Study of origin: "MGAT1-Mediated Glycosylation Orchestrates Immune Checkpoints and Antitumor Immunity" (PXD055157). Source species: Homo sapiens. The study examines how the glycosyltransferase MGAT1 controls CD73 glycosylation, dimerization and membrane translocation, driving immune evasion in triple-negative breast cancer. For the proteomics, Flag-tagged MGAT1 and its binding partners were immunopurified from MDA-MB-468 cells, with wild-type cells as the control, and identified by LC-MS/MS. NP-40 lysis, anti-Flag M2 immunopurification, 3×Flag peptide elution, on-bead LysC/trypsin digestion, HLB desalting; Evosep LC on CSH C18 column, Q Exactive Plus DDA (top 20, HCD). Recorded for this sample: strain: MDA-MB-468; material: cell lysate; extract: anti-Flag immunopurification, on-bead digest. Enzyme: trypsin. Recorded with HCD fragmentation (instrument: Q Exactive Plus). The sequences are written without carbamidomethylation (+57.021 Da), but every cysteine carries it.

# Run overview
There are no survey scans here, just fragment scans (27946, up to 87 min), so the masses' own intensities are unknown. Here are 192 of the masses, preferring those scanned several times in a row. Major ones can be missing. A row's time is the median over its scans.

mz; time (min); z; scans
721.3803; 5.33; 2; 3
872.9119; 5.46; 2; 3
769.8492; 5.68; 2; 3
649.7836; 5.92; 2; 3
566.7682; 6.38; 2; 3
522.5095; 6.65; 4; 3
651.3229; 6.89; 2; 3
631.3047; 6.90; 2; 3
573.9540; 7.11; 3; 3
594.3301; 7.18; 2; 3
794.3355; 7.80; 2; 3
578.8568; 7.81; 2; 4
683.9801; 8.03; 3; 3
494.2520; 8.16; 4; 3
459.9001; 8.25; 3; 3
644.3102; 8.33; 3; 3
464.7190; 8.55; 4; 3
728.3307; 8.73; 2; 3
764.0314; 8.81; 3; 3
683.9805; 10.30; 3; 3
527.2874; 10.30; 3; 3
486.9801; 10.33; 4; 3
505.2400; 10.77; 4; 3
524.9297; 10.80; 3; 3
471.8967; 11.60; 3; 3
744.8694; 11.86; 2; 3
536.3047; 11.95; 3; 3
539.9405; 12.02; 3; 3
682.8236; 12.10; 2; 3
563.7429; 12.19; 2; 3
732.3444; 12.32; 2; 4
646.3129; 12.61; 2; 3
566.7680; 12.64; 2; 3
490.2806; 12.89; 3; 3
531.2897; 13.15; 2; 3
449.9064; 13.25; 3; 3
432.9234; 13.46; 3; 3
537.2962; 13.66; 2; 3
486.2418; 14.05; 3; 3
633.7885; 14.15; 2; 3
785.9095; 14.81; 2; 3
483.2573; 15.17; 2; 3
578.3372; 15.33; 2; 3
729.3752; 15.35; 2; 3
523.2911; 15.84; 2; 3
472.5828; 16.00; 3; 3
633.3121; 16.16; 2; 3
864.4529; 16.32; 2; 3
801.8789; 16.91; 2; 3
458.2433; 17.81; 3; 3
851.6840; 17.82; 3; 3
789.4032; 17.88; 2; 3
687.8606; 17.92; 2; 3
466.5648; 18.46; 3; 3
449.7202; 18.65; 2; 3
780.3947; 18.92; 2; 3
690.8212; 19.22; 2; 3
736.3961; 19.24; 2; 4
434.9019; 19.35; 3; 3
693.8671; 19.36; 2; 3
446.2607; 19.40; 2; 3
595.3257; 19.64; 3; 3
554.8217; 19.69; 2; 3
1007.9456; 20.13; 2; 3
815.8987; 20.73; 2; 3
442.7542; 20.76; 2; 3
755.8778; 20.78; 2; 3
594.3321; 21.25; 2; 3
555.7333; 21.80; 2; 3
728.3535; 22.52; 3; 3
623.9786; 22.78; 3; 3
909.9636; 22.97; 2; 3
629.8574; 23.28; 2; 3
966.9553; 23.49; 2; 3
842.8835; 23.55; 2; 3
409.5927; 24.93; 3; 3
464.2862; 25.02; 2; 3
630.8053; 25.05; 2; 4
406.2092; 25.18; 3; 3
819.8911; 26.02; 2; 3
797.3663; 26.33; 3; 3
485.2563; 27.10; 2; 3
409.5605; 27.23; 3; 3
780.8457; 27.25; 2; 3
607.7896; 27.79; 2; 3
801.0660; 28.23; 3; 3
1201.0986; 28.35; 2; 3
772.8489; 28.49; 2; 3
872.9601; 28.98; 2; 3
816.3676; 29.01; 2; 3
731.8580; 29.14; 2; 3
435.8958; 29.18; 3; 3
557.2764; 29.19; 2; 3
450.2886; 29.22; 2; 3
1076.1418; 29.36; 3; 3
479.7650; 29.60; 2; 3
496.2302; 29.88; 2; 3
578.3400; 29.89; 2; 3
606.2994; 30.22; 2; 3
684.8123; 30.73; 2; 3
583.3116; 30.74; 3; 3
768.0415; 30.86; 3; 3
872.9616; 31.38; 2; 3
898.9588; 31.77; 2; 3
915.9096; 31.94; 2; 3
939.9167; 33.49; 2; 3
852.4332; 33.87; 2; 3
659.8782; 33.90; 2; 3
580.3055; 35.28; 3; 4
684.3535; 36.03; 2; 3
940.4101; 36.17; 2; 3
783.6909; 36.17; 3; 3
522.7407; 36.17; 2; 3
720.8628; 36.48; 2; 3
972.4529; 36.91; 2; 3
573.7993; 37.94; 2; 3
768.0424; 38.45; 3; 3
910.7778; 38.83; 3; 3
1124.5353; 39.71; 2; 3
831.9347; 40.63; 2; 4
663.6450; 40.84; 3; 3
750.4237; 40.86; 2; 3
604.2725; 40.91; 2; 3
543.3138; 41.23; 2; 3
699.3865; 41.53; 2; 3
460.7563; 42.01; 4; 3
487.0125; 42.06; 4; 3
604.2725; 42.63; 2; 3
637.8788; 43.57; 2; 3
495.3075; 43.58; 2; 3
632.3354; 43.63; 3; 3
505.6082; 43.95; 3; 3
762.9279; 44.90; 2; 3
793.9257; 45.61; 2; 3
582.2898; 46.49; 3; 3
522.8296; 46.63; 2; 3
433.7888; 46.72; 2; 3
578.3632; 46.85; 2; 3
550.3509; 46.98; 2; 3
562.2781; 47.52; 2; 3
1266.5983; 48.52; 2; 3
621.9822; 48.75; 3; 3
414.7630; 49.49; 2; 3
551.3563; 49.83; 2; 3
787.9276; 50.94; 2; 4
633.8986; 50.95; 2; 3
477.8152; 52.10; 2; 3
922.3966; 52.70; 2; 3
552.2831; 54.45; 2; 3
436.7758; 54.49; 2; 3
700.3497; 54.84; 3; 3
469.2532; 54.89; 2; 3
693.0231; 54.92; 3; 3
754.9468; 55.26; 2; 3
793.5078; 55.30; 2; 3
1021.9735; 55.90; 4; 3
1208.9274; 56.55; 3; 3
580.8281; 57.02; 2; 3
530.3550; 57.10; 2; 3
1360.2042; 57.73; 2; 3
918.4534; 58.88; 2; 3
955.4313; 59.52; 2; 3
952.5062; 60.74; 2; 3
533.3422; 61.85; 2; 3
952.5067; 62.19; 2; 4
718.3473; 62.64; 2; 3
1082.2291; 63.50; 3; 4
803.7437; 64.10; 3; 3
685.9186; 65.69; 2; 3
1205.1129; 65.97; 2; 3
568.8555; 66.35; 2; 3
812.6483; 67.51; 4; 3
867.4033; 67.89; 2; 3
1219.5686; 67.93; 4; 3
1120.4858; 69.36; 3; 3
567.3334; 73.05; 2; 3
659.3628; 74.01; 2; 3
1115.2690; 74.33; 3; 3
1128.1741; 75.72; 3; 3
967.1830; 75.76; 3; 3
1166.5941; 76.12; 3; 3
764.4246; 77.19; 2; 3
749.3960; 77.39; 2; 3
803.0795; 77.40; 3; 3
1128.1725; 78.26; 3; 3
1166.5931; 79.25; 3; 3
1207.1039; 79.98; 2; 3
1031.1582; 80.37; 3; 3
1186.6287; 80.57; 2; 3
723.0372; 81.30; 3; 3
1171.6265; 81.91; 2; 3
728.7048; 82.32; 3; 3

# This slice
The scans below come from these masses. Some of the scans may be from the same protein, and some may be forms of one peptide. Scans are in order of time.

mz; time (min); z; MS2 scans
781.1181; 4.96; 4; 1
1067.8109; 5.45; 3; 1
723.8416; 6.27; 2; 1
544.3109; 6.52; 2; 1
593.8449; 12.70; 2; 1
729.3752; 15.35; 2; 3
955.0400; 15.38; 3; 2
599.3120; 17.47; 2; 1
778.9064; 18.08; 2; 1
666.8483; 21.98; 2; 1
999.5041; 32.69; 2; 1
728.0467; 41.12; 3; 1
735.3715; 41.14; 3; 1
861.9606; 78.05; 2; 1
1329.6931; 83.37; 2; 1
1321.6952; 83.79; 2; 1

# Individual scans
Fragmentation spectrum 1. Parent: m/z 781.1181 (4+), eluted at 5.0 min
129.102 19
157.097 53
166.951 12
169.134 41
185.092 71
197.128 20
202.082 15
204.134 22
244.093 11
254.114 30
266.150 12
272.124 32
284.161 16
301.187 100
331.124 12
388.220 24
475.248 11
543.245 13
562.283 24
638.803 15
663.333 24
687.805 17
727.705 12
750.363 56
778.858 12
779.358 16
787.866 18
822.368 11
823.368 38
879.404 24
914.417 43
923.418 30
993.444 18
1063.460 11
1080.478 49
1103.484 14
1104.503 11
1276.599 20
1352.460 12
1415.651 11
Possible sequences:
- SPSPSSPAAVNHHSSSDISPVSNESTSSSPGK (0.90)
Source protein: Peroxisomal membrane protein PEX14 (PEX14, O75381)
What each peak is:
301.187,y3
185.092,b2
750.363,y8
157.097,a2
1080.478,y11
914.417,b19-H2O(2+)
169.134,int(PV-CO)
823.368,b17(2+)
272.124,b3
254.114,b3-H2O
923.418,b19(2+)
663.333,y7
879.404,y9
388.220,y4
562.283,y6
204.134,y2
1276.599,y13
197.128,int(PV)
129.102,y1-H2O
787.866,y16-NH3(2+)
993.444,y10
284.161,y3-NH3
202.082,int(SN)
638.803,y13(2+)
543.245,b6
331.124,int(SNE)
475.248,y5
1063.460,y11-NH3
244.093,int(NE)

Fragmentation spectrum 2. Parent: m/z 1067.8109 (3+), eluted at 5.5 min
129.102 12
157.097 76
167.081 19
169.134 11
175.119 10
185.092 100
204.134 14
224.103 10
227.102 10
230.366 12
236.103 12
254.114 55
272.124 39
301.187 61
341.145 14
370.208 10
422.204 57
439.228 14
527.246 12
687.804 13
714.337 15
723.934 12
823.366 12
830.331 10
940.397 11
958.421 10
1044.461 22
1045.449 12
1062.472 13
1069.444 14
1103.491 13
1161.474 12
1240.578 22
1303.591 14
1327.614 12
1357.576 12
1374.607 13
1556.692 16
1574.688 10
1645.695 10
Relative to scan 1, this peptide measures about 79.97 Da heavier. The peaks in common include scan 1's b2, b3, b17(2+), y2 and y3. Shifted by that mass: scan 1's y8 to 830.331.
Possible sequences:
- SPSPSSPAAVNHHSSSDISPVSNESTSSS[+79.9663]PGK (0.65)
- SPSPSSPAAVNHHSSSDISPVSNEST[+79.9663]SSSPGK (0.10)
- SPSPSSPAAVNHHSSSDISPVSNES[+79.9663]TSSSPGK (0.05)
- SPSPSSPAAVNHHSSSDISPVSNESTS[+79.9663]SSPGK (0.05)
Too few site-determining ions to place the modification firmly.
Source protein: Peroxisomal membrane protein PEX14 (PEX14, O75381)
What each peak is (first sequence):
185.092,b2
157.097,a2
301.187,y3
254.114,b3-H2O
272.124,b3
167.081,b2-H2O
1556.692,y15
204.134,y2
1062.472,y11-H3PO4
527.246,int(PVSNE)
823.366,b17(2+)
129.102,y1-H2O
830.331,y8
370.208,y4-H3PO4

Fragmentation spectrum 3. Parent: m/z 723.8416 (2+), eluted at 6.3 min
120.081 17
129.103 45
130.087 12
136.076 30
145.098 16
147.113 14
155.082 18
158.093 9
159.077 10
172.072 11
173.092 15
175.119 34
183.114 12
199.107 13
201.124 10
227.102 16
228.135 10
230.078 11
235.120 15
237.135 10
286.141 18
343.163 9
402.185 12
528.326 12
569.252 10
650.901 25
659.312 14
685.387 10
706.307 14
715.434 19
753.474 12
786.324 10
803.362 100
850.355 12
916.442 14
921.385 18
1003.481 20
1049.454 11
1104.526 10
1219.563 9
Possible sequences:
- LNDTSLPHSCFR (0.99)
Source protein: Unconventional myosin-Ib (MYO1B, O43795)
What each peak is:
803.362,y6
175.119,y1
1003.481,y8
120.081,Imm-F
235.120,int(PH)
706.307,y5
916.442,y7
183.114,int(SL-H2O)
402.185,y6(2+)
230.078,int(ND)
228.135,b2
201.124,int(SL)
569.252,y4
1104.526,y9
158.093,y1-NH3
343.163,b3
1219.563,y10

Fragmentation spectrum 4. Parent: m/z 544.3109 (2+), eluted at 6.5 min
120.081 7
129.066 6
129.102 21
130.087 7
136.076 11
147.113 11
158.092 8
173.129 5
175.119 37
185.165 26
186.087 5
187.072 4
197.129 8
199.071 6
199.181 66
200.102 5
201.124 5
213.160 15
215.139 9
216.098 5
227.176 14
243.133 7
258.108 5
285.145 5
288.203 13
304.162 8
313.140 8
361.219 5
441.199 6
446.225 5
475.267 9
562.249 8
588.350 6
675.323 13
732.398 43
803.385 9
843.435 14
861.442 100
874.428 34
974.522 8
Possible sequences:
- LIEGSINSVR (0.99)
Source protein: Actin-related protein 2/3 complex subunit 4 (ARPC4, P59998)
What each peak is:
861.442,y8
199.181,a2
732.398,y7
175.119,y1
843.435,y8-H2O
227.176,b2
215.139,int(IE-CO)
475.267,y4
974.522,y9
158.092,y1-NH3
243.133,int(IE)
588.350,y5
173.129,int(SI-CO)
361.219,y3
201.124,int(SI)
187.072,int(EG)

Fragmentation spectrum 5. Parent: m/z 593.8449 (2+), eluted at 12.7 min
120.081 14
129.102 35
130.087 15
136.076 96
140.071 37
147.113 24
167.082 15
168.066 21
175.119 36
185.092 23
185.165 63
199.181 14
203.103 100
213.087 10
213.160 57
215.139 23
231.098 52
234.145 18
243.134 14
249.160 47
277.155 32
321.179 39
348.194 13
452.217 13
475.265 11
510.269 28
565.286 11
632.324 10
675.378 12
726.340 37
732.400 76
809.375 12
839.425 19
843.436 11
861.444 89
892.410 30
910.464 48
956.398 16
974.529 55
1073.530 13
Against scan 4, this peptide measures about 99.07 Da heavier. Shared peaks include scan 4's y1, y4, y7, y8 and y9.
Possible sequences:
- VLIEGSINSVR (0.99)
Source protein: Actin-related protein 2/3 complex subunit 4 (ARPC4, P59998)
What each peak is:
861.444,y8
732.400,y7
185.165,a2
213.160,b2
974.529,y9
175.119,y1
675.378,y6
475.265,y4
843.436,y8-H2O

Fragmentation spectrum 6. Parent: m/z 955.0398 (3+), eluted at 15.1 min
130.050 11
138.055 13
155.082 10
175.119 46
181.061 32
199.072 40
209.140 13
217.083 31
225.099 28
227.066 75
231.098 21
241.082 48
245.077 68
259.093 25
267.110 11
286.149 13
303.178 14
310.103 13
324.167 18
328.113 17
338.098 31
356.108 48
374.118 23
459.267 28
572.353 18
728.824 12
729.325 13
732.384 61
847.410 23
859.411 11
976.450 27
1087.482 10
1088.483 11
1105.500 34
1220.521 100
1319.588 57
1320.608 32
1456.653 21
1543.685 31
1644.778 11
Possible sequences:
- EDEEDEEDDDVSHVDEEDCLGVQR (0.99)
Source protein: Peroxisomal membrane protein PEX14 (PEX14, O75381)
What each peak is:
1220.521,y10
227.066,b2-H2O
245.077,b2
732.384,y6
1319.588,y11
241.082,int(EE-H2O)
356.108,b3-H2O
175.119,y1
1105.500,y9
217.083,a2
1543.685,y13
225.099,int(SH)
459.267,y4
976.450,y8
259.093,int(EE)
374.118,b3
847.410,y7
1456.653,y12
231.098,int(EE-CO)
324.167,int(VSH)
572.353,y5
303.178,y2
729.325,y12(2+) 13C
286.149,y2-NH3
728.824,y12(2+)
1088.483,y9-H2O 13C
1087.482,y9-H2O

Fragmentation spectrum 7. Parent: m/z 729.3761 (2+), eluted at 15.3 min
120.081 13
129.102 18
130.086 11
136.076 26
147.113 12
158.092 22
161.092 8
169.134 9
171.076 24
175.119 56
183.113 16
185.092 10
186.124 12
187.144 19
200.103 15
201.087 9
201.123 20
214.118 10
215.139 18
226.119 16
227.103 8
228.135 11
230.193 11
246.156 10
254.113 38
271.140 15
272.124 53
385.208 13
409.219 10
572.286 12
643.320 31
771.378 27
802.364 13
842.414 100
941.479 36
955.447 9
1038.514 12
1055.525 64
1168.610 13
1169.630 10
Possible sequences:
- STTLNVAQAYYAR (0.99)
Source protein: Unconventional myosin-Ib (MYO1B, O43795)
What each peak is:
842.414,y7
1055.525,y9
175.119,y1
272.124,b3-H2O
941.479,y8
643.320,y5
771.378,y6
136.076,Imm-Y
171.076,b2-H2O
158.092,y1-NH3
187.144,int(TL-CO)
215.139,int(TL)
271.140,int(AQA)
200.103,int(AQ)
1168.610,y10
385.208,b4-H2O
186.124,int(NV-CO)
572.286,y4
228.135,int(LN)
246.156,y2
409.219,y3
214.118,int(NV)
161.092,a2

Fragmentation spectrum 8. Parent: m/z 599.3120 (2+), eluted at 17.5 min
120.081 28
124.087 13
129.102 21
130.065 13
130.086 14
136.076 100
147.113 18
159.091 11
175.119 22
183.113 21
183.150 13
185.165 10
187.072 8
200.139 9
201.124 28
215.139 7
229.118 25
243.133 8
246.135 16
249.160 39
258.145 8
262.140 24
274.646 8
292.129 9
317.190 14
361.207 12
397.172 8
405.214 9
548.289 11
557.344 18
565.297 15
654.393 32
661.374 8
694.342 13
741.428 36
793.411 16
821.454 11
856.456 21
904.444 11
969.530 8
Possible sequences:
- LYQVEGFVDK (0.99)
Source protein: Unconventional myosin-Ib (MYO1B, O43795)
What each peak is:
136.076,Imm-Y
249.160,a2
201.124,int(VE-CO)
120.081,Imm-F
229.118,int(VE)
262.140,y2
129.102,y1-H2O
147.113,y1
793.411,y7
565.297,y5
130.086,y1-NH3
694.342,y6
361.207,y3
904.444,y8-NH3
292.129,int(YQ)
405.214,b3
187.072,int(EG)

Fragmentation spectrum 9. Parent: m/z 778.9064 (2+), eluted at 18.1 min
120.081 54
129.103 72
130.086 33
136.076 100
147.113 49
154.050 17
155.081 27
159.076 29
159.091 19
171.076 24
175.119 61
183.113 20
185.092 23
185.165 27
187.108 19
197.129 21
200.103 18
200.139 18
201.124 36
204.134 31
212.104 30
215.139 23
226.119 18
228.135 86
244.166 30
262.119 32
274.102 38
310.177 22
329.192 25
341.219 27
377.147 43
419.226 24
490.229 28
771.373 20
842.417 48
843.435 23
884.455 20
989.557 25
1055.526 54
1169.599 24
Compared with scan 7, the neutral mass is about 99.06 Da heavier. Recurring here: scan 7's y1, y6, y7 and y9.
Possible sequences:
- VSTTLNVAQAYYAR (0.90)
Source protein: Unconventional myosin-Ib (MYO1B, O43795)
What each peak is:
136.076,Imm-Y
175.119,y1
1055.526,y9
842.417,y7
771.373,y6
187.108,b2

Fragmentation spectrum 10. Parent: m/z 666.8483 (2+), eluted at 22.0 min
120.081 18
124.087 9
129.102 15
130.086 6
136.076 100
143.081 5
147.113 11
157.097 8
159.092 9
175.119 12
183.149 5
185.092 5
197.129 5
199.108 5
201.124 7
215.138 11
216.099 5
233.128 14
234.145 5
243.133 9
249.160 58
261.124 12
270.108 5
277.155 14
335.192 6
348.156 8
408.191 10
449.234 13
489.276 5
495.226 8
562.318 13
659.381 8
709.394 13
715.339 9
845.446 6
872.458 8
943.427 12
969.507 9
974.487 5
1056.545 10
Possible sequences:
- YISPYFINTSK (0.99)
Source protein: 60 kDa heat shock protein, mitochondrial (HSPD1, P10809)
What each peak is:
136.076,Imm-Y
249.160,a2
120.081,Imm-F
129.102,y1-H2O
277.155,b2
233.128,int(PY-CO)
449.234,y4
709.394,y6
562.318,y5
261.124,int(PY)
147.113,y1
1056.545,y9
408.191,int(PYF)
969.507,y8
157.097,int(SP-CO)
872.458,y7
348.156,int(SPY)
495.226,int(SPYF)
201.124,int(IS)
335.192,y3
130.086,y1-NH3
216.099,int(NT)
234.145,y2
185.092,int(SP)

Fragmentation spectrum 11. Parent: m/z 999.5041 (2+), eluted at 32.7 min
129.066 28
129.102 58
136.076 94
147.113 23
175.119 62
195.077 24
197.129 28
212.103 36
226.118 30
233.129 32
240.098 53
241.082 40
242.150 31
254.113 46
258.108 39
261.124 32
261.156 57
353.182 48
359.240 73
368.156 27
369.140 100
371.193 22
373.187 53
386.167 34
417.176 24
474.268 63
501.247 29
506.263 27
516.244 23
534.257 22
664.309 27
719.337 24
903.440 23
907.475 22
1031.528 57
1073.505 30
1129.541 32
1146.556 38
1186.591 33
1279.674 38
Possible sequences:
- YPSSVGQPFQGAYLEINK (0.90)
Source protein: Unconventional myosin-Ib (MYO1B, O43795)
What each peak is:
136.076,Imm-Y
129.102,y1-H2O
261.156,y2
373.187,int(QPF)
1279.674,y11
261.124,b2
233.129,a2
1073.505,b10-H2O
501.247,int(QPFQ)
664.309,int(PFQGAY)
506.263,a5
417.176,b4-H2O
719.337,b7
147.113,y1
516.244,b5-H2O
371.193,int(PSSV)
534.257,b5

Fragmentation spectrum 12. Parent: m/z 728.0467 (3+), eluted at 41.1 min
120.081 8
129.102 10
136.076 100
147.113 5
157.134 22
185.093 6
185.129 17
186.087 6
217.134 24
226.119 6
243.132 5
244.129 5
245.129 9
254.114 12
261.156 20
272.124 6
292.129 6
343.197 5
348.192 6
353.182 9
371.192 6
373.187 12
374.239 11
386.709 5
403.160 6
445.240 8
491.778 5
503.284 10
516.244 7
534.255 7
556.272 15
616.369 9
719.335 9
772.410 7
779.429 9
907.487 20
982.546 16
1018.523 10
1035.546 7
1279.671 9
Compared with scan 11, the neutral mass is about 184.12 Da heavier. The peaks in common include that scan's y1, y2 and y11. Moved by the same mass: that scan's b2 to 445.240 (b4 here).
Possible sequences:
- ALYPSSVGQPFQGAYLEINK (0.99)
Source protein: Unconventional myosin-Ib (MYO1B, O43795)
What each peak is:
136.076,Imm-Y
217.134,int(PF-CO)
157.134,a2
907.487,y8
261.156,y2
185.129,b2
556.272,int(PSSVGQ)
373.187,int(QPF)
254.114,int(PSS-H2O)
374.239,y3
503.284,y4
129.102,y1-H2O
1018.523,y9-NH3
245.129,int(PF)
616.369,y5
1279.671,y11
779.429,y6
445.240,b4
120.081,Imm-F
1035.546,y9
186.087,int(GQ)
292.129,int(GAY)
272.124,int(PSS)
371.192,int(PSSV)
226.119,int(QP)
185.093,int(PS)
348.192,b3
244.129,y2-NH3
243.132,int(LE)
147.113,y1

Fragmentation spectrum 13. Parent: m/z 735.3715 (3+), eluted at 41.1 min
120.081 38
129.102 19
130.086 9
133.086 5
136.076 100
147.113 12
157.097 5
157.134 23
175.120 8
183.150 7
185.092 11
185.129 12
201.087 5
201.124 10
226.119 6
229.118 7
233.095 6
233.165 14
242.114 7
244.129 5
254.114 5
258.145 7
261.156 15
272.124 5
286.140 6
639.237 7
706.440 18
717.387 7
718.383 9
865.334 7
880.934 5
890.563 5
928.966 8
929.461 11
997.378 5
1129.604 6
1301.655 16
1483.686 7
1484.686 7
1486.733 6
Possible sequences:
- ALYPSSVGQPFQGAYLEINK plus a sodium ion in place of a proton (+21.982 Da), site not determined (0.40)
Source protein: Unconventional myosin-Ib (MYO1B, O43795), if the peptide is right
What each peak is:
136.076,Imm-Y
120.081,Imm-F
157.134,a2
129.102,y1-H2O
1301.655,y11
261.156,y2
185.129,b2
147.113,y1
185.092,int(PS)
929.461,y8
718.383,b7
130.086,y1-NH3
928.966,y17(2+)
226.119,int(QP)
1486.733,y13
254.114,int(PSS-H2O)
157.097,int(VG)
272.124,int(PSS)
244.129,y2-NH3

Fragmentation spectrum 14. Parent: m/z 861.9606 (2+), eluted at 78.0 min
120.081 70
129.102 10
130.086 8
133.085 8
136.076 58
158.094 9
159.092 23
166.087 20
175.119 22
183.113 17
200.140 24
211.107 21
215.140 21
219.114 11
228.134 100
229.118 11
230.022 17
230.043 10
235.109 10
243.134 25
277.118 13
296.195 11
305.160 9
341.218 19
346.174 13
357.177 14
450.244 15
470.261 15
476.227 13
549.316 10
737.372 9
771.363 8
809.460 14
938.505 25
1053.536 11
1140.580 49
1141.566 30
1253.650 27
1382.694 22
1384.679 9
Possible sequences:
- LNIEISDEFLVQFR (0.99)
Source protein: Unconventional myosin-Ib (MYO1B, O43795)
What each peak is:
228.134,b2
120.081,Imm-F
1253.650,y10
938.505,y7
243.134,int(IE)
200.140,a2
175.119,y1
1382.694,y11
215.140,int(IE-CO)
211.107,b2-NH3
341.218,b3
450.244,y3
470.261,b4
809.460,y6
357.177,int(NIE)
277.118,int(EF)
1053.536,y8
549.316,y4
158.094,y1-NH3
305.160,y2-NH3

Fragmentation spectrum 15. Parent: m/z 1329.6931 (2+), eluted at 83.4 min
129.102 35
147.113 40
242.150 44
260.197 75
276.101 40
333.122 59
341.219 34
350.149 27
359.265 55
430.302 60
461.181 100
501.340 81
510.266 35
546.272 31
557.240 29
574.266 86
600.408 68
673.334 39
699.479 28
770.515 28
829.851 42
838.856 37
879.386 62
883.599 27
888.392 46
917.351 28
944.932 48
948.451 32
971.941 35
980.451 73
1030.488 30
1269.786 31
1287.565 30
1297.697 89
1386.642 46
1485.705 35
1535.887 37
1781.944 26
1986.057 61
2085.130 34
Possible sequences:
- NAM[+15.9949]QIVGFMDHEAESVLAVVAAVLK (0.99)
Source protein: Unconventional myosin-Ib (MYO1B, O43795)
What each peak is:
461.181,b4
574.266,b5
501.340,y5
260.197,y2
980.451,b18(2+)
600.408,y6
879.386,b16-H2O(2+)
430.302,y4
333.122,b3
359.265,y3
944.932,b17(2+)
888.392,b16(2+)
242.150,int(QI)
829.851,b15-H2O(2+)
147.113,y1
276.101,int(M[+15.9949]Q)
673.334,b6
1535.887,y15
838.856,b15(2+)
510.266,b5-CH4SO
971.941,b18-NH3(2+)
129.102,y1-H2O
341.219,int(QIV)
1269.786,y13
546.272,a5
557.240,b5-NH3
699.479,y7
770.515,y8
883.599,y9
1781.944,y17

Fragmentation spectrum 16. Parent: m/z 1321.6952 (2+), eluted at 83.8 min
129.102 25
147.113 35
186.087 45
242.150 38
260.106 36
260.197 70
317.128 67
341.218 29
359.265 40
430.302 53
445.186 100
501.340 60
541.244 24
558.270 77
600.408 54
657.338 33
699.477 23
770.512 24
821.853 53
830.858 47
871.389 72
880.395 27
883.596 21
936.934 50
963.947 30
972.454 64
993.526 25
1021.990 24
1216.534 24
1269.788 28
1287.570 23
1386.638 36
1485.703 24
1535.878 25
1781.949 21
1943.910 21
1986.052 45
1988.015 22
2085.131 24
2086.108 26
Against scan 15, the neutral mass is about 16.00 Da lighter. Shared peaks include scan 15's y5, y6, y7, y8, y9, y13, y15 and y17. Moved by the same mass, divided by the ion's charge: scan 15's b3 to 317.128, b4 to 445.186, b5 to 558.270, b6 to 657.338, b15(2+) to 830.858.
Possible sequences:
- NAMQIVGFMDHEAESVLAVVAAVLK (0.99)
Source protein: Unconventional myosin-Ib (MYO1B, O43795)
What each peak is:
445.186,b4
558.270,b5
871.389,b16-H2O(2+)
260.197,y2
317.128,b3
972.454,b18(2+)
501.340,y5
600.408,y6
821.853,b15-H2O(2+)
430.302,y4
936.934,b17(2+)
830.858,b15(2+)
186.087,b2
1986.052,y19
359.265,y3
242.150,int(QI)
260.106,int(MQ)
147.113,y1
657.338,b6
963.947,b18-NH3(2+)
341.218,int(QIV)
1269.788,y13
880.395,b16(2+)
1535.878,y15
129.102,y1-H2O
993.526,y19(2+)
541.244,b5-NH3
1021.990,b19(2+)
770.512,y8
699.477,y7
1781.949,y17
1943.910,b18
883.596,y9

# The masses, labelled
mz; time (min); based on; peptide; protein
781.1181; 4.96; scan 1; SPSPSSPAAVNHHSSSDISPVSNESTSSSPGK; PEX14
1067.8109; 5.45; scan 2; SPSPSSPAAVNHHSSSDISPVSNESTSSS[+79.9663]PGK (site uncertain); PEX14
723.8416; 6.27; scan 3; LNDTSLPHSCFR; MYO1B
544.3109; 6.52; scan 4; LIEGSINSVR; ARPC4
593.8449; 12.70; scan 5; VLIEGSINSVR; ARPC4
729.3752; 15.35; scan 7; STTLNVAQAYYAR; MYO1B
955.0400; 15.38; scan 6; EDEEDEEDDDVSHVDEEDCLGVQR; PEX14
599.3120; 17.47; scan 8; LYQVEGFVDK; MYO1B
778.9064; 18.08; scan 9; VSTTLNVAQAYYAR; MYO1B
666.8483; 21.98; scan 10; YISPYFINTSK; HSPD1
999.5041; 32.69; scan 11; YPSSVGQPFQGAYLEINK; MYO1B
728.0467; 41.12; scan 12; ALYPSSVGQPFQGAYLEINK; MYO1B
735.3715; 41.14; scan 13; ALYPSSVGQPFQGAYLEINK with a sodium ion in place of a proton (+21.982 Da) (unlocalised) (only a guess); MYO1B, if the peptide is right
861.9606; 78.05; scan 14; LNIEISDEFLVQFR; MYO1B
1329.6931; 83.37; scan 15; NAM[+15.9949]QIVGFMDHEAESVLAVVAAVLK; MYO1B
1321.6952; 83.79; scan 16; NAMQIVGFMDHEAESVLAVVAAVLK; MYO1B

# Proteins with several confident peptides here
- Scans 1, 2 and 6: 2 peptides of Peroxisomal membrane protein PEX14 (PEX14, O75381). These scans cover residues 247-278 and 324-347 of its 377 residues.
- Scans 3, 7, 8, 9, 11, 12, 14, 15 and 16: 8 peptides of Unconventional myosin-Ib (MYO1B, O43795). These scans cover residues 256-280, 336-349, 500-511, 520-529, 953-972 and 1089-1102 of its 1136 residues. Scan 13 may belong here too.
- Scans 4 and 5: 2 peptides of Actin-related protein 2/3 complex subunit 4 (ARPC4, P59998). These scans cover residues 61-71 of its 168 residues.